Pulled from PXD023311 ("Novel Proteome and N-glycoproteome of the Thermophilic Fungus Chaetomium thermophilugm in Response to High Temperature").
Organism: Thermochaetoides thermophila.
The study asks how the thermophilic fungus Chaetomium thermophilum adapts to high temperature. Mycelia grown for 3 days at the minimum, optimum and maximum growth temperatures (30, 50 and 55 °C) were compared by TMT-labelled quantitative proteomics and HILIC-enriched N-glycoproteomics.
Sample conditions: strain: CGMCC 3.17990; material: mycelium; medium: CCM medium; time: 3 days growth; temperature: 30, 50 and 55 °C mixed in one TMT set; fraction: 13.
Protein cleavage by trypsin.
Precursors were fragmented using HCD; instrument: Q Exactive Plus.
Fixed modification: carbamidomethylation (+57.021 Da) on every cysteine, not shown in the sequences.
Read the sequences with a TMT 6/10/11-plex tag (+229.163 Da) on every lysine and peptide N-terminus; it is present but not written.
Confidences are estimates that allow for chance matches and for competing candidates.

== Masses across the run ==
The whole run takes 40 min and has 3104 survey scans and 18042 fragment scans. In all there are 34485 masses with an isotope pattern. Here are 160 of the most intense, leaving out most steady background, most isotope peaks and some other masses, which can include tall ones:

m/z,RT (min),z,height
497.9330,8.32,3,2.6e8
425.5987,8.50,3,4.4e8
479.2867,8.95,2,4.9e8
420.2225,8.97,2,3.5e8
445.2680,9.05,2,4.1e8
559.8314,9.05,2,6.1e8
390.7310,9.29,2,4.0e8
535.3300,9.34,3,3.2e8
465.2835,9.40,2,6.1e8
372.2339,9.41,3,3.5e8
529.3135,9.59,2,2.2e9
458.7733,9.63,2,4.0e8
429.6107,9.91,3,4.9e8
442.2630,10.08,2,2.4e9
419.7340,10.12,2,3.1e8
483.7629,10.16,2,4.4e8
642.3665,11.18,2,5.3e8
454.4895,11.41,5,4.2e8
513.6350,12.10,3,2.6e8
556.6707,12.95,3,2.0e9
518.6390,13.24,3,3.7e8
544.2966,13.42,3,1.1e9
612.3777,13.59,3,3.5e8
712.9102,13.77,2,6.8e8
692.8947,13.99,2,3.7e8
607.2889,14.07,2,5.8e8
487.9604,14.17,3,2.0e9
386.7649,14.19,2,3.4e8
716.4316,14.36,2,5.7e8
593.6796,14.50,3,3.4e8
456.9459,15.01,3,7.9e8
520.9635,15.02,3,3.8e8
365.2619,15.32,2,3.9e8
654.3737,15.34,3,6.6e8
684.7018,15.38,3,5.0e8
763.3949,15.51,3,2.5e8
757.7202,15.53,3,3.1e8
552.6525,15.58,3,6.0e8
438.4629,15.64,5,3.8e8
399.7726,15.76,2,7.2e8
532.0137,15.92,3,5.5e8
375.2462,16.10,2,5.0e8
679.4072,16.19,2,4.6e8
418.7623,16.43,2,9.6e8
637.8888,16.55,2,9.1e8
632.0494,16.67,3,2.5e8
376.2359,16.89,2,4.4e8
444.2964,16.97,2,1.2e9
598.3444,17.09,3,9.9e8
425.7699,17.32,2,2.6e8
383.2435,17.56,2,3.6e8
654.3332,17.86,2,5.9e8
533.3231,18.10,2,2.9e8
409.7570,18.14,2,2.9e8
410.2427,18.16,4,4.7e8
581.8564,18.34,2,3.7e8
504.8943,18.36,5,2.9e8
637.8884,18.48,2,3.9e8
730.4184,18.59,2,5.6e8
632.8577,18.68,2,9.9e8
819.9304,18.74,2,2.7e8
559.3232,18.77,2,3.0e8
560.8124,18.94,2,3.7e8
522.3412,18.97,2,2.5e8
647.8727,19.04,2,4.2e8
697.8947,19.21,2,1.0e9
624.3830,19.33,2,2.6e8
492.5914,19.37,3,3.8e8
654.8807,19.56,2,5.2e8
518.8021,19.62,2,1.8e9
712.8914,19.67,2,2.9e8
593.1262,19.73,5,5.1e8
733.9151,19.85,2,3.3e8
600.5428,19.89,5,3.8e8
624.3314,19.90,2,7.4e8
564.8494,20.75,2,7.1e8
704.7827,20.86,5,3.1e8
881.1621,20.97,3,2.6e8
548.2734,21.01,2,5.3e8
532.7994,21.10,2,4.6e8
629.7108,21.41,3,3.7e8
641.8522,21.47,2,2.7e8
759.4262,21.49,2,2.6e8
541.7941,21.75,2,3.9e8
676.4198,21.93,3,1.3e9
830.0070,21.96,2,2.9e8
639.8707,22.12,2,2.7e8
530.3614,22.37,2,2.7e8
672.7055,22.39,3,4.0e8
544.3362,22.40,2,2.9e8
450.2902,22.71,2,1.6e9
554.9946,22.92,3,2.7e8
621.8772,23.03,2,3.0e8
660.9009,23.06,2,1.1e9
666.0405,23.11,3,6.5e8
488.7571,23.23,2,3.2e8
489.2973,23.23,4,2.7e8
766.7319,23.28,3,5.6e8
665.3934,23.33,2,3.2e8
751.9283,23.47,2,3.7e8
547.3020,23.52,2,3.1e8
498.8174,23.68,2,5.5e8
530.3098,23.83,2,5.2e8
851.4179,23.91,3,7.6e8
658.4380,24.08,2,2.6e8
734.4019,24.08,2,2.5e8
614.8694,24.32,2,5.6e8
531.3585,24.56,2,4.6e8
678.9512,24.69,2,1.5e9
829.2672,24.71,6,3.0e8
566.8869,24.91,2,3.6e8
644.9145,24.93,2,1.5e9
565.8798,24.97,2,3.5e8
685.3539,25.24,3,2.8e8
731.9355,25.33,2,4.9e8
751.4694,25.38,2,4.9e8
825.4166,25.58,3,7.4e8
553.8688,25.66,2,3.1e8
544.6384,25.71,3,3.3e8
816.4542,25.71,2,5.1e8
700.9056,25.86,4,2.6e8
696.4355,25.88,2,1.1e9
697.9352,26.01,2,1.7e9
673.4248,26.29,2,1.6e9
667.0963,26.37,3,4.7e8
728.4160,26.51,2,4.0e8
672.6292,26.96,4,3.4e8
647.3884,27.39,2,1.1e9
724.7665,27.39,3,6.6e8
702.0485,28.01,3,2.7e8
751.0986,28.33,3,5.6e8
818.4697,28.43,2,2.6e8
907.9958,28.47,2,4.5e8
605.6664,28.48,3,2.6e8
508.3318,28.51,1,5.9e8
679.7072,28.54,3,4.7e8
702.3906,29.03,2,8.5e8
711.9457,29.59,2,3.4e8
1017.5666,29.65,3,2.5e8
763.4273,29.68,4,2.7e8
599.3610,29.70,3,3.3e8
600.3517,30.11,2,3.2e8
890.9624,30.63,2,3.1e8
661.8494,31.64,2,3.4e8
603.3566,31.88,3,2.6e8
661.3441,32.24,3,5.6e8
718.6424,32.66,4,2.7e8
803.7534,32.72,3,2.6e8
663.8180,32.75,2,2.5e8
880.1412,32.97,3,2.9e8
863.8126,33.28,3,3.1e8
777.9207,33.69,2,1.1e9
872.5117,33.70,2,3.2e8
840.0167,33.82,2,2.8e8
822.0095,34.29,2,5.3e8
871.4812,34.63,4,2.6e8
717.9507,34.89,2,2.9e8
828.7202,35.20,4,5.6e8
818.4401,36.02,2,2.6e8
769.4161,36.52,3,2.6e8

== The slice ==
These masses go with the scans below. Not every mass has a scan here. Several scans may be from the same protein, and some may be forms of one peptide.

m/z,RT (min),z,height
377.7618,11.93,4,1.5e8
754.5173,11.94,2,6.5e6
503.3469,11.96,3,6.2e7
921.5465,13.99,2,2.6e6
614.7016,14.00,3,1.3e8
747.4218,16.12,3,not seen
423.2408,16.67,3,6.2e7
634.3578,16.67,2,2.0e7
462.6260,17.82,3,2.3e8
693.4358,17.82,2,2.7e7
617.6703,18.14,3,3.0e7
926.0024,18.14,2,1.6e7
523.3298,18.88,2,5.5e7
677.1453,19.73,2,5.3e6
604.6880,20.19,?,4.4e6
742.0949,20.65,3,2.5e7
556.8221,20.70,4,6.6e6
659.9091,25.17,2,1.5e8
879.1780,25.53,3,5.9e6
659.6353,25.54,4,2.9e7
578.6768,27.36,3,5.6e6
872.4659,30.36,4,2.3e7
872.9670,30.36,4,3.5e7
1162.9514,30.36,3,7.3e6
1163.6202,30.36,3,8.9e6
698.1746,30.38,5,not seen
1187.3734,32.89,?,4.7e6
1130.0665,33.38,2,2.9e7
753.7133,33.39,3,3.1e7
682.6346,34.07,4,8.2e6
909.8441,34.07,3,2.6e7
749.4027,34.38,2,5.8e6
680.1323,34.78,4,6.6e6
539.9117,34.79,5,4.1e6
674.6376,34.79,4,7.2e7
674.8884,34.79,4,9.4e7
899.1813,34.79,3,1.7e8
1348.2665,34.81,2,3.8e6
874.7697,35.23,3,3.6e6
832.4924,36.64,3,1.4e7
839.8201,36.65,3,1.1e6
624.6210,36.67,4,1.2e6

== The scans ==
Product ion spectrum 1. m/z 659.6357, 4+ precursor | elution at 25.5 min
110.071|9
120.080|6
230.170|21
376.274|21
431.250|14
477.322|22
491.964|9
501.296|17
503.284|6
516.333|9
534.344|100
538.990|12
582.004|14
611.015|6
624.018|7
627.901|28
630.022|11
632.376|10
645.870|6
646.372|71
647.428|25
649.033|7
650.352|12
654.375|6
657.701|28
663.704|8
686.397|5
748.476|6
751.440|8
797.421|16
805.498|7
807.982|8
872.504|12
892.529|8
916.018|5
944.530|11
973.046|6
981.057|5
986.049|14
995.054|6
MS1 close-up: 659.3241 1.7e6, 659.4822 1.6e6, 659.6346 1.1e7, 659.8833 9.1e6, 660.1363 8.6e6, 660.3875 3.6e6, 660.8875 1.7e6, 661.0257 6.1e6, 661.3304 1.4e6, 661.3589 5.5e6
Proposed sequence: CIFFHKPLLESGTLGTK (99%)
Source protein: peptidylprolyl isomerase (CTHT_0030680, G0S447, Chaetomium thermophilum)
What each peak is: 534.344 y3, 646.372 b6^2, 647.428 y4, 477.322 y2, 230.170 intact tag, 376.274 y1, 501.296 b8^3, 797.421 b4, 431.250 b6^3, 582.004 b10^3, 986.049 b13-18^2, 872.504 b10^2, 650.352 b3, 538.990 b9^3, 630.022 b12^3, 944.530 b12^2, 110.071 imm(H), 516.333 y3-18, 807.982 b9^2, 751.440 b8^2, 892.529 y7, 663.704 b13^3, 805.498 y6, 995.054 b13^2, 120.080 imm(F), 503.284 b2, 611.015 b11^3, 748.476 y5, 916.018 b11^2

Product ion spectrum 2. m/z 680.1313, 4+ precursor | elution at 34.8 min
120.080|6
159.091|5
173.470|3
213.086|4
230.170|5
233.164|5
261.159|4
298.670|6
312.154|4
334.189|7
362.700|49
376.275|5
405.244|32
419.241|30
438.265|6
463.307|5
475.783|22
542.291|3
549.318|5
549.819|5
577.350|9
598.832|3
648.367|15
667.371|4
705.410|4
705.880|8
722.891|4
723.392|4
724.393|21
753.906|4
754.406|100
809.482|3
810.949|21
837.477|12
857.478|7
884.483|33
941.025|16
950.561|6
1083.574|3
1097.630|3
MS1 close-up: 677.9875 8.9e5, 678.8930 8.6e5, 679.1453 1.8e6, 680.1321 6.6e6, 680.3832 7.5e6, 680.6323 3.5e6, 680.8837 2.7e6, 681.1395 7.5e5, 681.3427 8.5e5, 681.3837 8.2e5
Proposed sequence: no peptide assigned

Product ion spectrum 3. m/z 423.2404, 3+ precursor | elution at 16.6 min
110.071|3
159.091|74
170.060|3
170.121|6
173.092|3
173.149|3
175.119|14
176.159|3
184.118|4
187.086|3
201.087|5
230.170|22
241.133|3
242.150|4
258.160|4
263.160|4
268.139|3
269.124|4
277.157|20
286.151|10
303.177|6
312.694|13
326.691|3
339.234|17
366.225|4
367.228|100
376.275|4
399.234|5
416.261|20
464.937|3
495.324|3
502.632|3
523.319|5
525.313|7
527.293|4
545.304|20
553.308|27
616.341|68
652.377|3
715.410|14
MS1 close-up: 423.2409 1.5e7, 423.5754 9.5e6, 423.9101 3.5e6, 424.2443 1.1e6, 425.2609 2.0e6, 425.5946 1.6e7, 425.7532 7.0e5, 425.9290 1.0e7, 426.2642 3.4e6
Proposed sequence: HWVAELQR (99%)
Source protein: Vacuolar protein sorting-associated protein 21-like protein (CTHT_0070620, G0SHN0, Chaetomium thermophilum)
What each peak is: 367.228 b1, 159.091 imm(W), 616.341 y5, 553.308 b2, 230.170 intact tag, 416.261 y3, 545.304 y4, 277.157 b2^2, 339.234 a1, 175.119 y1, 715.410 y6, 286.151 y2-17, 525.313 a2, 303.177 y2, 201.087 internal-AE, 399.234 y3-17, 527.293 y4-18, 242.150 internal-LQ, 184.118 b1^2, 326.691 b3^2, 652.377 b3, 110.071 imm(H), 173.092 internal-AE-28

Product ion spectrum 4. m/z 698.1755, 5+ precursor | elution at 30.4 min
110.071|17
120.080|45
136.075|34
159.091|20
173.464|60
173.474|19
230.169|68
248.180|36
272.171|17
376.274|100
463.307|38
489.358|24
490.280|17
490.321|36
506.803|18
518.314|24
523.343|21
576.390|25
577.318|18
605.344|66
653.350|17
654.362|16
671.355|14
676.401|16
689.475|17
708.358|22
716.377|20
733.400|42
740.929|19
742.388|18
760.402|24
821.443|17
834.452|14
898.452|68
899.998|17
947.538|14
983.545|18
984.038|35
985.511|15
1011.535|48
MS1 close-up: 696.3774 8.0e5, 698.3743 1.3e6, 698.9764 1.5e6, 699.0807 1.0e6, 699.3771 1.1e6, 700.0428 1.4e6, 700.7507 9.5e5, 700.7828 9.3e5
Proposed sequence: M[+15.9949]IYTSGIISDINKEETLEELQDNK (90%)
Source protein: sphingolipid C(9)-methyltransferase (CTHT_0071450, G0SFN1, Chaetomium thermophilum)
What each peak is: 376.274 y1, 898.452 b6, 230.169 intact tag, 605.344 y3, 1011.535 b7, 733.400 y4, 490.321 y2, 136.075 imm(Y), 716.377 y4-17, 983.545 a7, 653.350 b3, 947.538 b7-64, 834.452 b6-64

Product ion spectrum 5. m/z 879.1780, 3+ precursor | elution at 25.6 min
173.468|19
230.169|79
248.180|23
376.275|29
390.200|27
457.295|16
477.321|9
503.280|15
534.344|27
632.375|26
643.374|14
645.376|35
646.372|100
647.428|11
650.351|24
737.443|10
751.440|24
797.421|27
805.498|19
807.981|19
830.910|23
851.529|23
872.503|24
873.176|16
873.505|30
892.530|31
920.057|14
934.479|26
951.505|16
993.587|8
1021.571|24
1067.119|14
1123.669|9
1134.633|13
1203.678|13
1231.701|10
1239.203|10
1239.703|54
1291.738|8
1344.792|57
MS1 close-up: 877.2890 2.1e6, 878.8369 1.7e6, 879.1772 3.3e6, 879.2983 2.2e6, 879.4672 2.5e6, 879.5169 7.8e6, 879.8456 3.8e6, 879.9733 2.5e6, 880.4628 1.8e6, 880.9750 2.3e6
The same neutral mass as scan 1, in a different charge state and at about the same time. The peaks in common include scan 1's b9^2, b10^2, y1, y2, y3, y4, y6 and y7.
Proposed sequence: CIFFHKPLLESGTLGTK (99%)
Source protein: peptidylprolyl isomerase (CTHT_0030680, G0S447, Chaetomium thermophilum)
What each peak is: 646.372 b6^2, 230.169 intact tag, 1344.792 y11, 892.530 y7, 873.505 p-17^3, 376.275 y1, 390.200 b1, 797.421 b4, 534.344 y3, 934.479 b5, 1021.571 y8, 751.440 b8^2, 872.503 b10^2, 650.351 b3, 851.529 y12^2, 807.981 b9^2, 805.498 y6, 873.176 p-18^3, 503.280 b2, 1067.119 y15^2, 920.057 y13^2, 647.428 y4, 477.321 y2, 1123.669 y16^2, 993.587 y14^2, 1291.738 b6

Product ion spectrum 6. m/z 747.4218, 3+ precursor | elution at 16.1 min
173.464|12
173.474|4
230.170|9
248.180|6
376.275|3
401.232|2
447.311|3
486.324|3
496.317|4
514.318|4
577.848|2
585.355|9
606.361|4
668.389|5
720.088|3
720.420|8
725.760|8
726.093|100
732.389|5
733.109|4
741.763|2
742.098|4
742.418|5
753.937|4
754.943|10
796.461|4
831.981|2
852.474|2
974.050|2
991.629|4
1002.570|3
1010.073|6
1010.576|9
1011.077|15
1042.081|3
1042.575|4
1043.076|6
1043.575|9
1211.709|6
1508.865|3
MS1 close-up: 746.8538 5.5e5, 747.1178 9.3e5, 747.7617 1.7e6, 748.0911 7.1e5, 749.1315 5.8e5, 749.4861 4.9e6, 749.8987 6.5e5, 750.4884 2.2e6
Proposed sequence: GNLAM[+15.9949]PSIGYGSNKK (90%)
Source protein: 60S ribosomal protein L32-like protein (CTHT_0027000, G0S6V4, Chaetomium thermophilum)
What each peak is: 726.093 p-64^3, 754.943 y10^2, 585.355 b4, 230.170 intact tag, 1211.709 y7, 732.389 b5, 668.389 b5-64, 606.361 y7^2, 991.629 y5, 496.317 y5^2, 514.318 b3, 376.275 y1, 486.324 a3, 1508.865 y10, 577.848 y6^2, 401.232 b2, 852.474 b7-64

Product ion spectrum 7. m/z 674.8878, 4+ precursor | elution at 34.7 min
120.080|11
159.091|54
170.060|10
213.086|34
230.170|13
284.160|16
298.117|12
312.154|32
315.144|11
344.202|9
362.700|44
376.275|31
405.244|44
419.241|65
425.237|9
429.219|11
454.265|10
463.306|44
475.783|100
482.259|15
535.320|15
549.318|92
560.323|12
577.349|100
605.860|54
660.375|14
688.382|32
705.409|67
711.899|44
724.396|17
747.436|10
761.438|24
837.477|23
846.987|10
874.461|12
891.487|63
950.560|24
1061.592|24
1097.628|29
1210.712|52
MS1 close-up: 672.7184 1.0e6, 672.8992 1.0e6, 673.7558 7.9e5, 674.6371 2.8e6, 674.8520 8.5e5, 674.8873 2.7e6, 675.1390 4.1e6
Proposed sequence: AHTGAGILFLPDVIGIWQNSK selected as M+1 (99%)
Source protein: Putative cytoplasm protein (CTHT_0039900, G0S8P8, Chaetomium thermophilum)
What each peak is: 475.783 b8^2, 577.349 y3, 549.318 b9^2, 705.409 y4, 419.241 b7^2, 891.487 y5, 159.091 imm(W), 605.860 b10^2, 1210.712 b10, 362.700 b6^2, 463.306 y2, 711.899 b12^2, 213.086 internal-PD, 688.382 y4-17, 312.154 internal-PDV, 376.275 y1, 1097.628 b9, 950.560 b8, 761.438 b13^2, 1061.592 y7, 837.477 b7, 724.396 b6, 482.259 internal-PDVIG, 230.170 intact tag, 560.323 y3-17, 874.461 y5-17, 120.080 imm(F), 315.144 internal-WQ, 344.202 y4-18^2, 425.237 internal-LPDV

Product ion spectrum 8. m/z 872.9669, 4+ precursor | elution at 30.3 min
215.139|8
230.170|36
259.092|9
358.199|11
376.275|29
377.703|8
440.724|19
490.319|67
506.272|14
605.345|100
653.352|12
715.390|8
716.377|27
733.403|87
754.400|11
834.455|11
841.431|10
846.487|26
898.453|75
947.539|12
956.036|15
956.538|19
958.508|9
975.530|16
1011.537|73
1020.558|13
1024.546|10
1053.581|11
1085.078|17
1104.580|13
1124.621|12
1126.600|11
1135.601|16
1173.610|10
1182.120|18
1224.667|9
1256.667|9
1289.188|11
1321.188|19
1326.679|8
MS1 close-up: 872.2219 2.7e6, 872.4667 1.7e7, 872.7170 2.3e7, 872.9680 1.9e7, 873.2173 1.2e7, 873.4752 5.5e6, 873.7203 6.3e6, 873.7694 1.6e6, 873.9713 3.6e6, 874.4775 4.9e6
Proposed sequence: M[+15.9949]IYTSGIISDINKEETLEELQDNK selected as M+2 (99%)
Source protein: sphingolipid C(9)-methyltransferase (CTHT_0071450, G0SFN1, Chaetomium thermophilum)
What each peak is: 605.345 y3, 733.403 y4, 898.453 b6, 1011.537 b7, 490.319 y2, 230.170 intact tag, 376.275 y1, 716.377 y4-17, 846.487 y5, 956.538 b13^2 iso1, 1321.188 b19^2, 1182.120 y16^2, 1085.078 b15^2, 975.530 y6, 1135.601 b16^2, 956.036 b13^2, 1104.580 y7, 1020.558 b14^2, 947.539 b7-64, 1124.621 b8, 653.352 b3, 834.455 b6-64, 358.199 y4-18^2, 754.400 b4, 1126.600 b16-18^2, 841.431 b5, 1173.610 y16-17^2, 1024.546 y13^2, 259.092 internal-EE, 958.508 y6-17, 1256.667 b18^2, 715.390 y4-18, 1326.679 b10, 215.139 internal-TL

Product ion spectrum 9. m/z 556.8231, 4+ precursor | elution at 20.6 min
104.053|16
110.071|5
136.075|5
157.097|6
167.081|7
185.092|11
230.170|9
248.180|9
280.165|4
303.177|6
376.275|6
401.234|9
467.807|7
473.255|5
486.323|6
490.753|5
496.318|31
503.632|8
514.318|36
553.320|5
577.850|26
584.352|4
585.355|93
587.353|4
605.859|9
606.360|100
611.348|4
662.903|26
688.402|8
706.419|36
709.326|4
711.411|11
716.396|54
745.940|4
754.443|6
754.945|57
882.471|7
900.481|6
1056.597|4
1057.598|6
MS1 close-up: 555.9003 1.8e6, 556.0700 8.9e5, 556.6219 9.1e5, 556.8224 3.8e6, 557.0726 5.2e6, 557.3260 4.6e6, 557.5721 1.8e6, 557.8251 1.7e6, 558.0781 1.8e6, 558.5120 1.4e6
Against scan 6, this peptide measures about 15.98 Da lighter. Shared peaks include scan 6's b2, b3, b4, y1, y5^2, y6^2, y7^2 and y10^2. Moved by the same mass: scan 6's b5 to 716.396.
Proposed sequence: GNLAMPSIGYGSNKK (99%)
Source protein: 60S ribosomal protein L32-like protein (CTHT_0027000, G0S6V4, Chaetomium thermophilum)
What each peak is: 606.360 y7^2, 585.355 b4, 754.945 y10^2, 716.396 b5, 514.318 b3, 706.419 y9^2, 496.318 y5^2, 662.903 y8^2, 577.850 y6^2, 104.053 imm(M), 185.092 internal-PS, 230.170 intact tag, 401.234 b2, 503.632 y10^3, 688.402 a5, 882.471 b7-18, 467.807 y4^2, 167.081 internal-PS-18, 486.323 a3, 900.481 b7, 376.275 y1, 157.097 internal-PS-28, 136.075 imm(Y), 745.940 y10-18^2

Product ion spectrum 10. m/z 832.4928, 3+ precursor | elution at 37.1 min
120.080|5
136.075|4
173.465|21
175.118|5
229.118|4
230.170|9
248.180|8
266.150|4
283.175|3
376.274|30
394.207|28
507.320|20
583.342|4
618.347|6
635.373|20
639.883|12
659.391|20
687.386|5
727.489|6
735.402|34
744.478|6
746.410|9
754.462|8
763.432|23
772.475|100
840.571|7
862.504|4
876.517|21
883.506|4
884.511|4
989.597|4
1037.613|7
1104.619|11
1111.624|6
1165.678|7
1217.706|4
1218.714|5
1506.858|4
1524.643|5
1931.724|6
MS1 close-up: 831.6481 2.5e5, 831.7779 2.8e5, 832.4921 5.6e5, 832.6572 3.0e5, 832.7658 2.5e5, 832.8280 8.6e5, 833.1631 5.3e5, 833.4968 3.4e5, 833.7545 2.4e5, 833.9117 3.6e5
Proposed sequence: TLNTLPPAQLLDILQQMK (99%)
Source protein: Putative polyadenylation factor (CTHT_0057470, G0SCJ6, Chaetomium thermophilum)
What each peak is: 772.475 b5, 376.274 y1, 394.207 internal-PPAQ, 763.432 y4, 876.517 y5, 659.391 b4, 635.373 y3, 507.320 y2, 1104.619 y7, 230.170 intact tag, 746.410 y4-17, 754.462 b5-18, 1165.678 b9, 1037.613 b8, 744.478 a5, 618.347 y3-17, 1218.714 y8 iso1, 862.504 y13^2, 266.150 internal-PPA, 1506.858 b12, 1217.706 y8, 989.597 y6, 229.118 internal-LD

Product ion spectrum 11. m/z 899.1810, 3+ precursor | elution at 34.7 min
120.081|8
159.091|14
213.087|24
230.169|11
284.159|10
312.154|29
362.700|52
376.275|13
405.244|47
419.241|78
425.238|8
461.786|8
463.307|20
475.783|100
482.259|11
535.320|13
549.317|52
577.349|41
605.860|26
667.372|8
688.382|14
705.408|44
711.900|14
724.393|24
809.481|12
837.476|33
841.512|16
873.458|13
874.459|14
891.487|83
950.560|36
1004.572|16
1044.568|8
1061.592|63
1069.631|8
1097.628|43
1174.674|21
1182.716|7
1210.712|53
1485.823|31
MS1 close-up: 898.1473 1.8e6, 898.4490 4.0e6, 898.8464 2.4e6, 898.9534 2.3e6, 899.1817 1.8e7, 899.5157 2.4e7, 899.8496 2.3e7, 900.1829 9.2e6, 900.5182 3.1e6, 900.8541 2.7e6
Proposed sequence: AHTGAGILFLPDVIGIWQNSK (99%)
Source protein: Putative cytoplasm protein (CTHT_0039900, G0S8P8, Chaetomium thermophilum)
What each peak is: 475.783 b8^2, 891.487 y5, 419.241 b7^2, 1061.592 y7, 1210.712 b10, 549.317 b9^2, 362.700 b6^2, 705.408 y4, 1097.628 b9, 577.349 y3, 950.560 b8, 837.476 b7, 1485.823 y11, 312.154 internal-PDV, 605.860 b10^2, 724.393 b6, 213.087 internal-PD, 1174.674 y8, 463.307 y2, 1004.572 y6, 688.382 y4-17, 711.900 b12^2, 159.091 imm(W), 874.459 y5-17, 376.275 y1, 809.481 a7, 482.259 internal-PDVIG, 230.169 intact tag, 120.081 imm(F), 425.238 internal-LPDV, 667.372 b5, 1044.568 y7-17, 1069.631 a9, 1182.716 a10

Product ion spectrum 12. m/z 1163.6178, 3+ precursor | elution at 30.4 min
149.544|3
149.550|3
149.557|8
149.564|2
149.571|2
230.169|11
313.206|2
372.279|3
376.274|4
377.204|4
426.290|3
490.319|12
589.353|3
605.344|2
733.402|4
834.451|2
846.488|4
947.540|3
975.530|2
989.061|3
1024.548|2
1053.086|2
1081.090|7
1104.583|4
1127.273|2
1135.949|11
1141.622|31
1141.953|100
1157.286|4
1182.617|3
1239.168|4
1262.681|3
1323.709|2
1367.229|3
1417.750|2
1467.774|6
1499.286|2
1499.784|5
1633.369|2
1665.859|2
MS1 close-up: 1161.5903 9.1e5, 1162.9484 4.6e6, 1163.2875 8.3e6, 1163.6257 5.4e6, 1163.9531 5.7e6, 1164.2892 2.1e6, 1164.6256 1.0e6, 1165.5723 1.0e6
Proposed sequence: M[+15.9949]IYTSGIISDINKEETLEELQDNK selected as M+2 (99%)
Source protein: sphingolipid C(9)-methyltransferase (CTHT_0071450, G0SFN1, Chaetomium thermophilum)
What each peak is: 1141.953 p-64^3 iso1, 1141.622 p-64^3, 490.319 y2, 230.169 intact tag, 1081.090 y14^2, 1157.286 p-17^3, 733.402 y4, 377.204 b1, 376.274 y1, 846.488 y5, 947.540 b7-64, 426.290 b2-64, 589.353 b3-64, 1262.681 b10-64, 1367.229 y20^2, 975.530 y6, 605.344 y3, 1024.548 y13^2, 1417.750 y21^2, 1323.709 y19^2, 834.451 b6-64

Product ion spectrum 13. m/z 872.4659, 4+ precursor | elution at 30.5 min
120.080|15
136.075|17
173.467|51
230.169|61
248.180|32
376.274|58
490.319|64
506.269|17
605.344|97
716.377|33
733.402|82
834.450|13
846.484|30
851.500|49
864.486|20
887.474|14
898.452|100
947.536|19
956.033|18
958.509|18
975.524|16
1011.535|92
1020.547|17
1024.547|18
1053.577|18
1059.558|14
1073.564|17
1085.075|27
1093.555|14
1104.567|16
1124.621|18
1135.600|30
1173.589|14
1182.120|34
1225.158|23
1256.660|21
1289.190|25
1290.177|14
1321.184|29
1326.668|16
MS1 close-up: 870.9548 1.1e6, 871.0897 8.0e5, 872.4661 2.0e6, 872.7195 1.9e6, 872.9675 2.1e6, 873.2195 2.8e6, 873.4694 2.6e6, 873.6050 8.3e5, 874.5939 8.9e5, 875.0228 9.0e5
The same neutral mass as scan 4, at another charge and at about the same time. The peaks in common include that scan's b6, b7, y1, y2, y3 and y4.
Proposed sequence: M[+15.9949]IYTSGIISDINKEETLEELQDNK (99%)
Source protein: sphingolipid C(9)-methyltransferase (CTHT_0071450, G0SFN1, Chaetomium thermophilum)
What each peak is: 898.452 b6, 605.344 y3, 1011.535 b7, 733.402 y4, 490.319 y2, 230.169 intact tag, 376.274 y1, 1182.120 y16^2, 716.377 y4-17, 846.484 y5, 1135.600 b16^2, 1321.184 b19^2, 1085.075 b15^2, 1256.660 b18^2, 947.536 b7-64, 958.509 y6-17, 1124.621 b8, 956.033 b13^2, 1024.547 y13^2, 136.075 imm(Y), 1020.547 b14^2, 1326.668 b10, 1104.567 y7, 975.524 y6, 834.450 b6-64

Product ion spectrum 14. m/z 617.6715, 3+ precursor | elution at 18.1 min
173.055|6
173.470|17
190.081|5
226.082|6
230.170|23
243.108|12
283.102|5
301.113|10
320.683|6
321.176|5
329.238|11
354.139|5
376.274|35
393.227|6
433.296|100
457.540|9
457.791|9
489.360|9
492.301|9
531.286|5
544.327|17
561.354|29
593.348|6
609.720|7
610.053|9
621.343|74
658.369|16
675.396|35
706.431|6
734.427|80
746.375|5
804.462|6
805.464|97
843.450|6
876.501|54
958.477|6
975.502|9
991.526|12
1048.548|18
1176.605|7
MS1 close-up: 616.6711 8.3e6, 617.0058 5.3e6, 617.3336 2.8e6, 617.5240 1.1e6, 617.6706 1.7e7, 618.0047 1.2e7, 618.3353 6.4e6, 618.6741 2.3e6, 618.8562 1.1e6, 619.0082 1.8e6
Proposed sequence: VYEIAAN[+0.9840]GQNQGK (99%)
Source protein: mRNA export factor GLE2 (GLE2, G0SEA3, Chaetomium thermophilum)
What each peak is: 433.296 y2, 805.464 b5, 734.427 b4, 621.343 b3, 876.501 b6, 376.274 y1, 675.396 y4, 561.354 y3, 230.170 intact tag, 1048.548 b8, 544.327 y3-17, 658.369 y4-17, 991.526 b7, 243.108 internal-QN, 329.238 b1, 301.113 internal-N[+0.9840]GQ, 975.502 y7, 492.301 b2, 1176.605 b9, 706.431 a4, 173.055 internal-N[+0.9840]G, 843.450 y6-17, 593.348 a3, 958.477 y7-17

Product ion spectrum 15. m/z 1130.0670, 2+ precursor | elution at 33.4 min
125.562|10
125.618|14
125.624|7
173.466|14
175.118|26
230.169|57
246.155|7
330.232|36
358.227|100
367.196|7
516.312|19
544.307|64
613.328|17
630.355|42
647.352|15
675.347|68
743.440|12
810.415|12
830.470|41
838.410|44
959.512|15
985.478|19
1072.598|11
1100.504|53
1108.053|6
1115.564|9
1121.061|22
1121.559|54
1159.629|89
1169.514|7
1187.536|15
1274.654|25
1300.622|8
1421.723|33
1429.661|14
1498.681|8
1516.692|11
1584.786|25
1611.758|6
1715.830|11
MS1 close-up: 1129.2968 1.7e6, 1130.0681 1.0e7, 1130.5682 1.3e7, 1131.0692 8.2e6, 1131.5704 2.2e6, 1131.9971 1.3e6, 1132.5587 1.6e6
Proposed sequence: QWMYFDSLESLPTSVAR (99%)
Source protein: peptidylprolyl isomerase (CTHT_0030680, G0S447, Chaetomium thermophilum)
What each peak is: 358.227 b1, 1159.629 y11, 675.347 b3, 544.307 b2, 230.169 intact tag, 1121.559 p-17^2, 1100.504 b6, 838.410 b4, 630.355 y6, 830.470 y8, 330.232 a1, 1421.723 y13, 175.118 y1, 1274.654 y12, 1584.786 y14, 1121.061 p-18^2, 516.312 a2, 985.478 b5, 613.328 y6-17, 1187.536 b7, 959.512 y9, 647.352 a3, 1429.661 b9, 743.440 y7, 810.415 a4, 1072.598 y10, 1516.692 b10, 1715.830 y15, 1300.622 b8, 1498.681 b10-18, 246.155 y2, 1611.758 b11-18

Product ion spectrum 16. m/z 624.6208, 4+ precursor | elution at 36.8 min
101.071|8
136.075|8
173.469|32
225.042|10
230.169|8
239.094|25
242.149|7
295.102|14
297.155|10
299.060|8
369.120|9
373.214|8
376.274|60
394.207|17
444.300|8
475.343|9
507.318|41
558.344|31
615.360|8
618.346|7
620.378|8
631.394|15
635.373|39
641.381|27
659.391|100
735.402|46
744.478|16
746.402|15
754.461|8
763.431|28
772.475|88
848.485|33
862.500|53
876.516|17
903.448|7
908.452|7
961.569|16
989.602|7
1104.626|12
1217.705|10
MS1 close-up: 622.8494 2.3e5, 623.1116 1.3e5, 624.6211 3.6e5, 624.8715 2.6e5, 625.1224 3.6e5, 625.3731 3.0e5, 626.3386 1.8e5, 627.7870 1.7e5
Same neutral mass as scan 10, at another charge and at about the same time. Shared peaks include that scan's y2, y3, y4, y5, y6, y7, y8 and y13^2.
Proposed sequence: TLNTLPPAQLLDILQQMK (99%)
Source protein: Putative polyadenylation factor (CTHT_0057470, G0SCJ6, Chaetomium thermophilum)
What each peak is: 659.391 b4, 772.475 b5, 376.274 y1, 862.500 y13^2, 507.318 y2, 635.373 y3, 558.344 b3, 763.431 y4, 641.381 b4-18, 394.207 internal-PPAQ, 876.516 y5, 744.478 a5, 631.394 a4, 746.402 y4-17, 1104.626 y7, 1217.705 y8, 297.155 internal-PAQ, 754.461 b5-18, 620.378 internal-PPAQLL, 230.169 intact tag, 444.300 b2, 101.071 imm(Q), 242.149 internal-QL, 989.602 y6, 618.346 y3-17

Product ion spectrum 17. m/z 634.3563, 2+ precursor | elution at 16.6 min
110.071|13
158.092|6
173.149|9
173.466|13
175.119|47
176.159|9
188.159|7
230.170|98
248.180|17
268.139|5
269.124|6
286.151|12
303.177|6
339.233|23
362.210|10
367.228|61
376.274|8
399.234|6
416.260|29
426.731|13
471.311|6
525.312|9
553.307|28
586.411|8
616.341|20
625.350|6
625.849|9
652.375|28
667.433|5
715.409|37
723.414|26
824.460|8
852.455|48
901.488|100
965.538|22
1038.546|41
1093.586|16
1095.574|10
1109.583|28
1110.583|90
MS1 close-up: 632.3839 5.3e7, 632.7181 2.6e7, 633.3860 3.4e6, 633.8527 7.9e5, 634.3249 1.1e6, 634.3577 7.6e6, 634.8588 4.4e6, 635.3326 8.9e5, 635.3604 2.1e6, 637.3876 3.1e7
Same neutral mass as scan 3, at another charge and at about the same time. Recurring here: that scan's b1, b2, b3, y1, y2, y3, y5 and y6.
Proposed sequence: HWVAELQR (99%)
Source protein: Vacuolar protein sorting-associated protein 21-like protein (CTHT_0070620, G0SHN0, Chaetomium thermophilum)
What each peak is: 901.488 y7, 230.170 intact tag, 367.228 b1, 852.455 b5, 175.119 y1, 715.409 y6, 416.260 y3, 652.375 b3, 553.307 b2, 723.414 b4, 339.233 a1, 965.538 b6, 616.341 y5, 426.731 b5^2, 110.071 imm(H), 286.151 y2-17, 362.210 b4^2, 625.849 p-17^2, 525.312 a2, 824.460 a5, 158.092 y1-17, 399.234 y3-17, 625.350 p-18^2, 303.177 y2

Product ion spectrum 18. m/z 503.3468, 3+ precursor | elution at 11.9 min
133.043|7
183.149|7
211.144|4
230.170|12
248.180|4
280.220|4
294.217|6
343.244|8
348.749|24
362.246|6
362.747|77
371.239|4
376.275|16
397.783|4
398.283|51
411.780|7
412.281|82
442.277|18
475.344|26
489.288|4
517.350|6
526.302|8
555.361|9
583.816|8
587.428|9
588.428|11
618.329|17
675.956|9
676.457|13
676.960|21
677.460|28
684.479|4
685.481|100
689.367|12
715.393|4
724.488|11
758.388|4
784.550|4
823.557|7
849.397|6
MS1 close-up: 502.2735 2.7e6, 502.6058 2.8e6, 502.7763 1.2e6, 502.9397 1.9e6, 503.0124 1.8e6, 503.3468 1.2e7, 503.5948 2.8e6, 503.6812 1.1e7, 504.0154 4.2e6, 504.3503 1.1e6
Proposed sequence: KHVPIVK (99%)
Source protein: 60S ribosomal protein L32-like protein (CTHT_0027000, G0S6V4, Chaetomium thermophilum)
What each peak is: 685.481 y4, 412.281 b3^2, 362.747 b2^2, 475.344 y2, 376.275 y1, 230.170 intact tag, 724.488 b2, 588.428 y3, 587.428 b1, 343.244 y4^2, 823.557 b3, 183.149 internal-PI-28, 294.217 b1^2, 517.350 b5^2, 211.144 internal-PI, 784.550 y5

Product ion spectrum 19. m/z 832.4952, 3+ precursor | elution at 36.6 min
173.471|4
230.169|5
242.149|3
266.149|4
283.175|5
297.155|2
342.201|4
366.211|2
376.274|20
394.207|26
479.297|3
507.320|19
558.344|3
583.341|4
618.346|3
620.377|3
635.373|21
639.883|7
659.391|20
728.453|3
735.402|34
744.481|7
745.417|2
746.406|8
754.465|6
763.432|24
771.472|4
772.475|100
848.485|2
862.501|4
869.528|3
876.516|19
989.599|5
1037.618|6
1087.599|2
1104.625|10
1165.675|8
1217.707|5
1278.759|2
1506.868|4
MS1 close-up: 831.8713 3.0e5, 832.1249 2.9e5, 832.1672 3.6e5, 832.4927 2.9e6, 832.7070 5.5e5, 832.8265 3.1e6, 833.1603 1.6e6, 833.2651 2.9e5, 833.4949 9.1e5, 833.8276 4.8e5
Same precursor as scan 10. The peaks in common include scan 10's y2, y3, y4, y5, y6, y7, y8 and y13^2.
Proposed sequence: TLNTLPPAQLLDILQQMK (99%)
Source protein: Putative polyadenylation factor (CTHT_0057470, G0SCJ6, Chaetomium thermophilum)
What each peak is: 772.475 b5, 394.207 internal-PPAQ, 763.432 y4, 635.373 y3, 659.391 b4, 376.274 y1, 876.516 y5, 507.320 y2, 1104.625 y7, 1165.675 b9, 746.406 y4-17, 744.481 a5, 1037.618 b8, 754.465 b5-18, 1217.707 y8, 989.599 y6, 230.169 intact tag, 266.149 internal-PPA, 862.501 y13^2, 342.201 internal-LLD, 1506.868 b12, 618.346 y3-17, 558.344 b3, 620.377 internal-PPAQLL, 869.528 b6, 242.149 internal-QL, 745.417 y4-18, 297.155 internal-PAQ, 1087.599 y7-17, 1278.759 b10

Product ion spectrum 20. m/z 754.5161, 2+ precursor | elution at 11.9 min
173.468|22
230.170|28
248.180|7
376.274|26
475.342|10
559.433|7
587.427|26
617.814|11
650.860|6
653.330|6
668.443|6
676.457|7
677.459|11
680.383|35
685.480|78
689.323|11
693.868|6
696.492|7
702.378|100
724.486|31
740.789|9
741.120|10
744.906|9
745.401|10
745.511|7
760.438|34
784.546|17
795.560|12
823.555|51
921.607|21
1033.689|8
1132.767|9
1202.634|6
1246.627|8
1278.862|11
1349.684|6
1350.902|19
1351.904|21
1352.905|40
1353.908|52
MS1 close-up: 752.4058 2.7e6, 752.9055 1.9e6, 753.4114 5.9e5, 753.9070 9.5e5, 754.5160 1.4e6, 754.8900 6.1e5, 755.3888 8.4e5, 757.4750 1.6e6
The same neutral mass as scan 18, in a different charge state and at about the same time. Recurring here: scan 18's b1, b2, b3, y1, y2, y4 and y5.
Proposed sequence: KHVPIVK (99%)
Source protein: 60S ribosomal protein L32-like protein (CTHT_0027000, G0S6V4, Chaetomium thermophilum)
What each peak is: 685.480 y4, 823.555 b3, 724.486 b2, 230.170 intact tag, 376.274 y1, 587.427 b1, 921.607 y6, 784.546 y5, 795.560 a3, 475.342 y2, 1132.767 b6, 1033.689 b5, 559.433 a1, 745.511 p-18^2, 696.492 a2

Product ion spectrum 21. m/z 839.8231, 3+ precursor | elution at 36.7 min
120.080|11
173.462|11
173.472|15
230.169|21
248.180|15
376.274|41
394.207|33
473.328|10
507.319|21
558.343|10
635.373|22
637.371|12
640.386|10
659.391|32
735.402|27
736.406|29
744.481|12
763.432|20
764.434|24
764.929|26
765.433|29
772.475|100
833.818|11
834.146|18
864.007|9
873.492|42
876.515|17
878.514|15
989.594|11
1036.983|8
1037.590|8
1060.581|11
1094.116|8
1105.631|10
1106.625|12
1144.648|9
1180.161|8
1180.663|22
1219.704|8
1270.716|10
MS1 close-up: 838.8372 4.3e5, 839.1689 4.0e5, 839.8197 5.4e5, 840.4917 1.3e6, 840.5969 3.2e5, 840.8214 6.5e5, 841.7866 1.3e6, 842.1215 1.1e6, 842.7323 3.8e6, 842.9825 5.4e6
Against scan 19, this peptide measures about 21.98 Da heavier. Shared peaks include scan 19's b4, b5, y1, y2, y3, y4, y5 and y6. Moved by the same mass, divided by the ion's charge: scan 19's y13^2 to 873.492.
Proposed sequence: TLNTLPPAQLLDILQQMK, carrying a sodium ion in place of a proton (+21.982 Da) at an undetermined site (90%)
Source protein: Putative polyadenylation factor (CTHT_0057470, G0SCJ6, Chaetomium thermophilum)
What each peak is: 772.475 b5, 873.492 y13^2, 376.274 y1, 394.207 internal-PPAQ, 659.391 b4, 635.373 y3, 230.169 intact tag, 507.319 y2, 763.432 y4, 834.146 p-17^3, 876.515 y5, 744.481 a5, 989.594 y6, 833.818 p-18^3, 558.343 b3, 1094.116 y17^2

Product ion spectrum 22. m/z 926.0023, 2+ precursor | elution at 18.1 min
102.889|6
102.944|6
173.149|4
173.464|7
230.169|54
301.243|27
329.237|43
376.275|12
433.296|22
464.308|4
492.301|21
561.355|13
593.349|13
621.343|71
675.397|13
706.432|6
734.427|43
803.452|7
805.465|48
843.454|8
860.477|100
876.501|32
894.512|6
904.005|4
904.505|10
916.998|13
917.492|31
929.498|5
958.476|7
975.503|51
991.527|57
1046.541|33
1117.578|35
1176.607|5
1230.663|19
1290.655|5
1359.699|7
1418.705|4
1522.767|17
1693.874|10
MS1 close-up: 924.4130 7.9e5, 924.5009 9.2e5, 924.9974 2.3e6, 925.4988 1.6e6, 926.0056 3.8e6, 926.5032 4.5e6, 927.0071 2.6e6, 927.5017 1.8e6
The same neutral mass as scan 14, at another charge and at about the same time. Recurring here: that scan's b6, b7, b9, y1, y2, y3, y4 and y7.
Proposed sequence: VYEIAAN[+0.9840]GQNQGK (99%)
Source protein: mRNA export factor GLE2 (GLE2, G0SEA3, Chaetomium thermophilum)
What each peak is: 860.477 y6, 621.343 b3, 991.527 b7, 230.169 intact tag, 975.503 y7, 805.465 b5, 329.237 b1, 734.427 b4, 1117.578 y9, 1046.541 y8, 876.501 b6, 917.492 p-17^2, 301.243 a1, 433.296 y2, 492.301 b2, 1230.663 y10, 1522.767 y12, 593.349 a3, 561.355 y3, 675.397 y4, 916.998 p-18^2, 376.275 y1, 843.454 y6-17, 958.476 y7-17, 1359.699 y11, 803.452 y5, 706.432 a4, 1176.607 b9, 1290.655 b10, 1418.705 b11, 464.308 a2

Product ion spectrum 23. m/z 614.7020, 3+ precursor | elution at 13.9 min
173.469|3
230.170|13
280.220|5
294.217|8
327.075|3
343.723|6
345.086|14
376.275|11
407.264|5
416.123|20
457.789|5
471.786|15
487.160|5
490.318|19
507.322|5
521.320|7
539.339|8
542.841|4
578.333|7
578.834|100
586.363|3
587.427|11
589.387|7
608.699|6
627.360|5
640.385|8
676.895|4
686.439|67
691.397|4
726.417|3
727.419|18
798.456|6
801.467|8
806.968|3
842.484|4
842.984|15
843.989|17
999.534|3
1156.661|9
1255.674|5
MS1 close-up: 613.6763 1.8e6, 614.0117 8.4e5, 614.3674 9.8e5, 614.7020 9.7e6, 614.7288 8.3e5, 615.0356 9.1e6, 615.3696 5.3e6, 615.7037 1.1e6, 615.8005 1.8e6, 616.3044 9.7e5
Proposed sequence: KPEEVDPVNK (99%)
Source protein: peptidylprolyl isomerase (CTHT_0030680, G0S447, Chaetomium thermophilum)
What each peak is: 578.834 b6^2, 686.439 y4, 490.318 y2, 471.786 b4^2, 230.170 intact tag, 376.275 y1, 587.427 b1, 1156.661 b6, 294.217 b1^2, 801.467 y5, 521.320 b5^2, 589.387 y3, 343.723 y4^2, 608.699 p-18^3, 407.264 b3^2, 627.360 b7^2, 1255.674 y9, 676.895 b8^2

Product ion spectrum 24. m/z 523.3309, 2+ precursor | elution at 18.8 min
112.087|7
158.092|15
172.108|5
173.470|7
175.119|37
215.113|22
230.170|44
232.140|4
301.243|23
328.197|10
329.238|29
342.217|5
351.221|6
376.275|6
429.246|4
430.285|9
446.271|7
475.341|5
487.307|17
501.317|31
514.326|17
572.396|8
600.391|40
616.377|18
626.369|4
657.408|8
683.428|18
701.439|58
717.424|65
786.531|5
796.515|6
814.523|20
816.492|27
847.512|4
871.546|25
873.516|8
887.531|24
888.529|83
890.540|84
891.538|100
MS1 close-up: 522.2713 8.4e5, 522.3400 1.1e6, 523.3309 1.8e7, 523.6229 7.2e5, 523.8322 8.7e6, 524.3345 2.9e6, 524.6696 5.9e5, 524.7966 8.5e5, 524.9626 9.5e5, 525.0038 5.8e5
Proposed sequence: VTGITLGR (99%)
Source protein: sphingolipid C(9)-methyltransferase (CTHT_0071450, G0SFN1, Chaetomium thermophilum)
What each peak is: 717.424 y7, 701.439 b5, 230.170 intact tag, 600.391 b4, 175.119 y1, 329.238 b1, 871.546 b7, 301.243 a1, 215.113 y2-17, 814.523 b6, 616.377 y6, 683.428 b5-18, 514.326 p-18^2, 487.307 b3, 158.092 y1-17, 328.197 y3-17, 430.285 b2, 572.396 a4, 112.087 imm(R-17), 446.271 y4, 796.515 b6-18, 786.531 a6, 232.140 y2, 429.246 y4-17

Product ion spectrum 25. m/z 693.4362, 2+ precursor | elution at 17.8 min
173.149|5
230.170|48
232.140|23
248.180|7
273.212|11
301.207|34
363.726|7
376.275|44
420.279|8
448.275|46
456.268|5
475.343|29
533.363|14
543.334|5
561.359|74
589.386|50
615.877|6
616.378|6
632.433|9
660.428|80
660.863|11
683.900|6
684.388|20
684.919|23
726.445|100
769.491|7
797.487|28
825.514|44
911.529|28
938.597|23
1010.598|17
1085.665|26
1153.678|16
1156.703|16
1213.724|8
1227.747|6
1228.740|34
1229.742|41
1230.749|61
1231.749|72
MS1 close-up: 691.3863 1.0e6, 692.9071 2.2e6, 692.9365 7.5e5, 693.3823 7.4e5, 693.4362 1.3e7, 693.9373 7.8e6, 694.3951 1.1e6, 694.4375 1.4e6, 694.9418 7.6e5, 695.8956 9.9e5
Proposed sequence: AFLVHNVK (99%)
Source protein: 60S ribosomal protein L32-like protein (CTHT_0027000, G0S6V4, Chaetomium thermophilum)
What each peak is: 726.445 y4, 660.428 b4, 561.359 b3, 589.386 y3, 230.170 intact tag, 448.275 b2, 376.275 y1, 825.514 y5, 301.207 b1, 475.343 y2, 911.529 b6, 797.487 b5, 1085.665 y7, 938.597 y6, 684.919 p-17^2, 1010.598 b7, 533.363 a3, 273.212 a1, 632.433 a4, 420.279 a2, 363.726 y4^2, 769.491 a5, 543.334 y7^2, 456.268 b6^2

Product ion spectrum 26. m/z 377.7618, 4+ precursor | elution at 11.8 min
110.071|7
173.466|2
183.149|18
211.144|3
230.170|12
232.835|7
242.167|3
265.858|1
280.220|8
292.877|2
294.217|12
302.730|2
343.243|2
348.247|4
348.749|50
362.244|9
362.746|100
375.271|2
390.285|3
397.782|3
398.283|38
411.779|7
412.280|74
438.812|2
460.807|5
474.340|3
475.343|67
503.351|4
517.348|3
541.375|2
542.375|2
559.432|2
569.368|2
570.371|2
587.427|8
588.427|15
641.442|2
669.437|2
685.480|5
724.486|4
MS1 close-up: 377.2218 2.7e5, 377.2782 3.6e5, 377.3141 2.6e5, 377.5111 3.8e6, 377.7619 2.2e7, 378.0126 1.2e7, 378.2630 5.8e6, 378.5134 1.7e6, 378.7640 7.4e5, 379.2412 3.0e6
The same neutral mass as scan 20, in a different charge state and at about the same time. The peaks in common include scan 20's b1, b2, y2 and y4.
Proposed sequence: KHVPIVK (99%)
Source protein: 60S ribosomal protein L32-like protein (CTHT_0027000, G0S6V4, Chaetomium thermophilum)
What each peak is: 362.746 b2^2, 412.280 b3^2, 475.343 y2, 183.149 internal-PI-28, 588.427 y3, 230.170 intact tag, 294.217 b1^2, 587.427 b1, 110.071 imm(H), 460.807 b4^2, 685.480 y4, 724.486 b2, 211.144 internal-PI, 517.348 b5^2, 242.167 b2^3, 343.243 y4^2, 559.432 a1

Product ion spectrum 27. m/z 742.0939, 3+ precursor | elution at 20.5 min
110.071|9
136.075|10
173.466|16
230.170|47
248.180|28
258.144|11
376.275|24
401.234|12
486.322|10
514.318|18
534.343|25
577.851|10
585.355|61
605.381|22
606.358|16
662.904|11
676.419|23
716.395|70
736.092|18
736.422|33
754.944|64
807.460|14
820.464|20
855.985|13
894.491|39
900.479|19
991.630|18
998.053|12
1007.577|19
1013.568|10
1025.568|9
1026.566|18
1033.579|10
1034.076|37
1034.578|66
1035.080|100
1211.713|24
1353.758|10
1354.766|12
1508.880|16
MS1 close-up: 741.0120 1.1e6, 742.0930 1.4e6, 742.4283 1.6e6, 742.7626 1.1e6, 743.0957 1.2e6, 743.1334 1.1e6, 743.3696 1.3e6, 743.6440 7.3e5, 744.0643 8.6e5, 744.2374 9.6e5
The same neutral mass as scan 9, in a different charge state and at about the same time. The peaks in common include that scan's b4, b5, b7, y1, y6^2, y7^2, y8^2 and y10^2.
Proposed sequence: GNLAMPSIGYGSNKK (99%)
Source protein: 60S ribosomal protein L32-like protein (CTHT_0027000, G0S6V4, Chaetomium thermophilum)
What each peak is: 716.395 b5, 754.944 y10^2, 585.355 b4, 230.170 intact tag, 736.422 p-17^3, 376.275 y1, 1211.713 y7, 820.464 y11^2, 900.479 b7, 514.318 b3, 991.630 y5, 736.092 p-18^3, 1508.880 y10, 606.358 y7^2, 855.985 y12^2, 401.234 b2, 662.904 y8^2, 258.144 internal-SIG, 577.851 y6^2, 136.075 imm(Y), 1013.568 b8, 486.322 a3

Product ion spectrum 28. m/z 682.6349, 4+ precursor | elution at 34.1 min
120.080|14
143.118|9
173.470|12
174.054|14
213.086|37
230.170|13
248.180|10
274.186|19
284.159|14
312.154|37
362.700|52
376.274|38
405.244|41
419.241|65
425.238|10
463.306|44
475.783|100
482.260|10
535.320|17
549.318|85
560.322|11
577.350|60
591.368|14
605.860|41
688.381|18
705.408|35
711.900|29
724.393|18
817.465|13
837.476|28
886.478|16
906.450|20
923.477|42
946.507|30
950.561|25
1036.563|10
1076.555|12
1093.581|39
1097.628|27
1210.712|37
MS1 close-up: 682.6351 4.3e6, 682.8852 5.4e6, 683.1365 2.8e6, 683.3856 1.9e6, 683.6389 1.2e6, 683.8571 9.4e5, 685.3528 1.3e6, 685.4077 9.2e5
Against scan 11, this peptide measures about 31.99 Da heavier. The peaks in common include that scan's b9^2, b10, b10^2, b12^2, y1, y2, y3 and y4. Shifted by that mass: scan 11's y5 to 923.477, y6 to 1036.563, y7 to 1093.581.
Proposed sequence: AHTGAGILFLPDVIGIW[+31.9898]QNSK (90%)
Source protein: Putative cytoplasm protein (CTHT_0039900, G0S8P8, Chaetomium thermophilum)
What each peak is: 475.783 b8^2, 549.318 b9^2, 419.241 b7^2, 577.350 y3, 362.700 b6^2, 463.306 y2, 923.477 y5, 605.860 b10^2, 1093.581 y7, 376.274 y1, 1210.712 b10, 312.154 internal-PDV, 213.086 internal-PD, 705.408 y4, 711.900 b12^2, 837.476 b7, 1097.628 b9, 950.561 b8, 906.450 y5-17, 724.393 b6, 688.381 y4-17, 120.080 imm(F), 230.170 intact tag, 1076.555 y7-17, 560.322 y3-17, 1036.563 y6, 425.238 internal-LPDV, 482.260 internal-PDVIG

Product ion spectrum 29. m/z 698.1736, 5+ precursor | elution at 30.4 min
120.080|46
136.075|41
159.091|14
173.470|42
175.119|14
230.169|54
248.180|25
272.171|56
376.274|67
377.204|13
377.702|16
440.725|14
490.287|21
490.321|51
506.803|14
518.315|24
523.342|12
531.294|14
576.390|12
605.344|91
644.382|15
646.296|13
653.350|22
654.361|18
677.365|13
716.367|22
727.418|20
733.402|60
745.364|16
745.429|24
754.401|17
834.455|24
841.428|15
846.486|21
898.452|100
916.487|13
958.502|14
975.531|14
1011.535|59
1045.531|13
The same neutral mass as scan 13, at another charge and at about the same time. The peaks in common include that scan's b6, b7, y1, y2, y3, y4, y5 and y6.
Proposed sequence: M[+15.9949]IYTSGIISDINKEETLEELQDNK (99%)
Source protein: sphingolipid C(9)-methyltransferase (CTHT_0071450, G0SFN1, Chaetomium thermophilum)
What each peak is: 898.452 b6, 605.344 y3, 376.274 y1, 733.402 y4, 1011.535 b7, 230.169 intact tag, 490.321 y2, 136.075 imm(Y), 834.455 b6-64, 653.350 b3, 716.367 y4-17, 490.287 b2, 846.486 y5, 754.401 b4, 841.428 b5, 958.502 y6-17, 975.531 y6, 377.204 b1
Further peaks fit a co-eluting peptide: VSDLTFQCFEPNNQMVVCDPR [z=4] - 175.119 y1, 272.171 y2, 531.294 b3, 644.382 b4, 646.296 y5, 745.364 y6, 745.429 b5

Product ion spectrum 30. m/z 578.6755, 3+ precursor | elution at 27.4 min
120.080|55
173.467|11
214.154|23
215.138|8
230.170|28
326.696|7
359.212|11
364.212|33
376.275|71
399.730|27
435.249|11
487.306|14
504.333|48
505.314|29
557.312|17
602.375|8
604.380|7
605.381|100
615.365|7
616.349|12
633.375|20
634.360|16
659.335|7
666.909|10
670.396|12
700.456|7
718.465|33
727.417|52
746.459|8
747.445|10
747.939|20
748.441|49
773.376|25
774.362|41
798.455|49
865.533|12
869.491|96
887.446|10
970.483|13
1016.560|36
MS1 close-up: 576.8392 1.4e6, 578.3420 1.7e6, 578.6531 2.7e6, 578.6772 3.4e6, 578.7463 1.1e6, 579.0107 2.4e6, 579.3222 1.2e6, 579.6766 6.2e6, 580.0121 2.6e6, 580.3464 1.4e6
Proposed sequence: EPTIGAAFLTQK (99%)
Source protein: Vacuolar protein sorting-associated protein 21-like protein (CTHT_0070620, G0SHN0, Chaetomium thermophilum)
What each peak is: 605.381 y3, 869.491 b7, 376.275 y1, 120.080 imm(F), 727.417 b5, 798.455 b6, 504.333 y2, 1016.560 b8, 718.465 y4, 230.170 intact tag, 557.312 b3, 487.306 y2-17, 670.396 b4, 865.533 y5, 359.212 b1, 215.138 internal-TI, 700.456 y4-18

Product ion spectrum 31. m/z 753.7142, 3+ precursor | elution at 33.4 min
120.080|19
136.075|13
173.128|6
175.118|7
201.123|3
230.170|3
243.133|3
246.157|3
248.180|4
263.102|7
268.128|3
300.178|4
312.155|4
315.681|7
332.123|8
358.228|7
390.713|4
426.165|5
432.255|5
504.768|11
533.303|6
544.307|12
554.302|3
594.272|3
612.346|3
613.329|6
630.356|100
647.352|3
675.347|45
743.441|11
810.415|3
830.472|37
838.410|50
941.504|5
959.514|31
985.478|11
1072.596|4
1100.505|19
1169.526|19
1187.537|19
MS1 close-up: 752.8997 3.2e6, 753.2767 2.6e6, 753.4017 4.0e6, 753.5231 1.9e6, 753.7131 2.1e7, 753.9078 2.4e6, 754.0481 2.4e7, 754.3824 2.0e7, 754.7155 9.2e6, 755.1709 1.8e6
The same neutral mass as scan 15, at another charge and at about the same time. The peaks in common include that scan's b7, y1, y2, y6, y7, y8, y9 and y10.
Proposed sequence: QWMYFDSLESLPTSVAR (99%)
Source protein: peptidylprolyl isomerase (CTHT_0030680, G0S447, Chaetomium thermophilum)
What each peak is: 630.356 y6, 838.410 b4, 675.347 b3, 830.472 y8, 959.514 y9, 1100.505 b6, 1187.537 b7, 120.080 imm(F), 1169.526 b7-18, 136.075 imm(Y), 544.307 b2, 743.441 y7, 985.478 b5, 263.102 internal-FD, 358.228 b1, 315.681 y6^2, 175.118 y1, 533.303 y5, 613.329 y6-17, 173.128 internal-SL-28, 941.504 y9-18, 426.165 internal-YFD, 432.255 y4, 1072.596 y10, 612.346 y6-18, 201.123 internal-SL, 810.415 a4, 230.170 intact tag, 246.157 y2, 647.352 a3, 243.133 internal-LE

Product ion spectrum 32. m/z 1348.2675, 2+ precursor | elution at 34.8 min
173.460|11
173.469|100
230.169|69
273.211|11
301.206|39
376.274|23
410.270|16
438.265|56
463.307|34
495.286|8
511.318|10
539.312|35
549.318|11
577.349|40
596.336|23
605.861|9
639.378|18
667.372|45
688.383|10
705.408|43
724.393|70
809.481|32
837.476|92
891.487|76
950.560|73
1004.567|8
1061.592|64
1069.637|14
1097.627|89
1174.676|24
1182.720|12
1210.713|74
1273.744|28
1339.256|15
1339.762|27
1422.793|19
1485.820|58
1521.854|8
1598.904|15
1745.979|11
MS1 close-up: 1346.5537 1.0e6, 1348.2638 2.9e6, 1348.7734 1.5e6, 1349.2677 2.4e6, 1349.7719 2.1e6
The same neutral mass as scan 11, in a different charge state and at about the same time. Recurring here: scan 11's y2, y3, y4, y5, y6, y7, y8 and y11.
Proposed sequence: AHTGAGILFLPDVIGIWQNSK (99%)
Source protein: Putative cytoplasm protein (CTHT_0039900, G0S8P8, Chaetomium thermophilum)
What each peak is: 837.476 b7, 1097.627 b9, 891.487 y5, 1210.713 b10, 950.560 b8, 724.393 b6, 230.169 intact tag, 1061.592 y7, 1485.820 y11, 438.265 b2, 667.372 b5, 705.408 y4, 577.349 y3, 301.206 b1, 539.312 b3, 463.307 y2, 809.481 a7, 1273.744 y9, 1339.762 p-17^2, 1174.676 y8, 376.274 y1, 596.336 b4, 1422.793 b12, 639.378 a5, 410.270 a2, 1339.256 p-18^2, 1598.904 y12, 1069.637 a9, 1182.720 a10, 273.211 a1, 1745.979 y13, 688.383 y4-17, 511.318 a3, 605.861 b10^2, 1004.567 y6, 1521.854 b13

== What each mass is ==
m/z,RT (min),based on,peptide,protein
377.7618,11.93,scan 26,KHVPIVK,60S ribosomal protein L32-like protein (G0S6V4)
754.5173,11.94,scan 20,KHVPIVK,60S ribosomal protein L32-like protein (G0S6V4)
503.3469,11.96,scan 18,KHVPIVK,60S ribosomal protein L32-like protein (G0S6V4)
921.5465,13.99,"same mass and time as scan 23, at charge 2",KPEEVDPVNK,peptidylprolyl isomerase (G0S447)
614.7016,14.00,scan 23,KPEEVDPVNK,peptidylprolyl isomerase (G0S447)
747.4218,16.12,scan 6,GNLAM[+15.9949]PSIGYGSNKK,60S ribosomal protein L32-like protein (G0S6V4)
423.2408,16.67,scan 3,HWVAELQR,Vacuolar protein sorting-associated protein 21-like protein (G0SHN0)
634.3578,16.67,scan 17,HWVAELQR,Vacuolar protein sorting-associated protein 21-like protein (G0SHN0)
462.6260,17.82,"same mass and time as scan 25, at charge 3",AFLVHNVK,60S ribosomal protein L32-like protein (G0S6V4)
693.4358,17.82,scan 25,AFLVHNVK,60S ribosomal protein L32-like protein (G0S6V4)
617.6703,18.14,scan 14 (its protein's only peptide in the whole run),VYEIAAN[+0.9840]GQNQGK,GLE2 (rests on one peptide)
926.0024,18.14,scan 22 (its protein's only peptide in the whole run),VYEIAAN[+0.9840]GQNQGK,GLE2 (rests on one peptide)
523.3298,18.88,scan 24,VTGITLGR,sphingolipid C(9)-methyltransferase (G0SFN1)
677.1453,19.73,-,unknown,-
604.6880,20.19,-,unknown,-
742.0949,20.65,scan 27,GNLAMPSIGYGSNKK,60S ribosomal protein L32-like protein (G0S6V4)
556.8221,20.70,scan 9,GNLAMPSIGYGSNKK,60S ribosomal protein L32-like protein (G0S6V4)
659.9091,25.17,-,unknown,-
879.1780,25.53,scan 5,CIFFHKPLLESGTLGTK,peptidylprolyl isomerase (G0S447)
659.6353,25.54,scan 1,CIFFHKPLLESGTLGTK,peptidylprolyl isomerase (G0S447)
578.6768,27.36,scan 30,EPTIGAAFLTQK,Vacuolar protein sorting-associated protein 21-like protein (G0SHN0)
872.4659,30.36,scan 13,M[+15.9949]IYTSGIISDINKEETLEELQDNK,sphingolipid C(9)-methyltransferase (G0SFN1)
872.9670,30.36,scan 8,M[+15.9949]IYTSGIISDINKEETLEELQDNK selected as M+2,sphingolipid C(9)-methyltransferase (G0SFN1)
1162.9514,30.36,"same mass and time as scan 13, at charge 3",M[+15.9949]IYTSGIISDINKEETLEELQDNK,sphingolipid C(9)-methyltransferase (G0SFN1)
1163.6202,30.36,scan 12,M[+15.9949]IYTSGIISDINKEETLEELQDNK selected as M+2,sphingolipid C(9)-methyltransferase (G0SFN1)
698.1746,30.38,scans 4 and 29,M[+15.9949]IYTSGIISDINKEETLEELQDNK,sphingolipid C(9)-methyltransferase (G0SFN1)
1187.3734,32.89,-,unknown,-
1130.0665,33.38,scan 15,QWMYFDSLESLPTSVAR,peptidylprolyl isomerase (G0S447)
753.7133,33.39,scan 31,QWMYFDSLESLPTSVAR,peptidylprolyl isomerase (G0S447)
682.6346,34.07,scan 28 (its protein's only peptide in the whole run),AHTGAGILFLPDVIGIW[+31.9898]QNSK,Putative cytoplasm protein (G0S8P8) (rests on one peptide)
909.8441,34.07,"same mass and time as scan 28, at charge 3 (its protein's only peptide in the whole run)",AHTGAGILFLPDVIGIW[+31.9898]QNSK,Putative cytoplasm protein (G0S8P8) (rests on one peptide)
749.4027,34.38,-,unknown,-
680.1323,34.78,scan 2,unknown,-
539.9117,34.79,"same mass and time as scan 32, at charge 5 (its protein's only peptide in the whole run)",AHTGAGILFLPDVIGIWQNSK,Putative cytoplasm protein (G0S8P8) (rests on one peptide)
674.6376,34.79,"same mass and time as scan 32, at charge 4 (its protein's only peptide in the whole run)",AHTGAGILFLPDVIGIWQNSK,Putative cytoplasm protein (G0S8P8) (rests on one peptide)
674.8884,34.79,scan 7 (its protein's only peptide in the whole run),AHTGAGILFLPDVIGIWQNSK selected as M+1,Putative cytoplasm protein (G0S8P8) (rests on one peptide)
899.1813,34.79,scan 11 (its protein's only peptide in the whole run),AHTGAGILFLPDVIGIWQNSK,Putative cytoplasm protein (G0S8P8) (rests on one peptide)
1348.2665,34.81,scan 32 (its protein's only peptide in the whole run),AHTGAGILFLPDVIGIWQNSK,Putative cytoplasm protein (G0S8P8) (rests on one peptide)
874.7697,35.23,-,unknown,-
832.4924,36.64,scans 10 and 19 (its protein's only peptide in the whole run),TLNTLPPAQLLDILQQMK,Putative polyadenylation factor (G0SCJ6) (rests on one peptide)
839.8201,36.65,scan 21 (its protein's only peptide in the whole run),"TLNTLPPAQLLDILQQMK plus a sodium ion in place of a proton (+21.982 Da), site not determined",Putative polyadenylation factor (G0SCJ6) (rests on one peptide)
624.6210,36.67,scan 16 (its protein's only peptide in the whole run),TLNTLPPAQLLDILQQMK,Putative polyadenylation factor (G0SCJ6) (rests on one peptide)

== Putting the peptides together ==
- Scans 1, 5, 15, 23 and 31: 3 peptides of peptidylprolyl isomerase (CTHT_0030680, G0S447, Chaetomium thermophilum). These scans cover residues 151-160, 543-559 and 710-726 of its 1181 residues.
- Scans 3, 17 and 30: 2 peptides of Vacuolar protein sorting-associated protein 21-like protein (CTHT_0070620, G0SHN0, Chaetomium thermophilum). These scans cover residues 42-53 and 105-112 of its 242 residues.
- Scans 4, 8, 12, 13, 24 and 29: 2 peptides of sphingolipid C(9)-methyltransferase (CTHT_0071450, G0SFN1, Chaetomium thermophilum). These scans cover residues 225-248 and 286-293 of its 527 residues.
- Scans 6, 9, 18, 20, 25, 26 and 27: 3 peptides of 60S ribosomal protein L32-like protein (CTHT_0027000, G0S6V4, Chaetomium thermophilum). These scans cover residues 6-12, 49-63 and 74-81 of its 131 residues.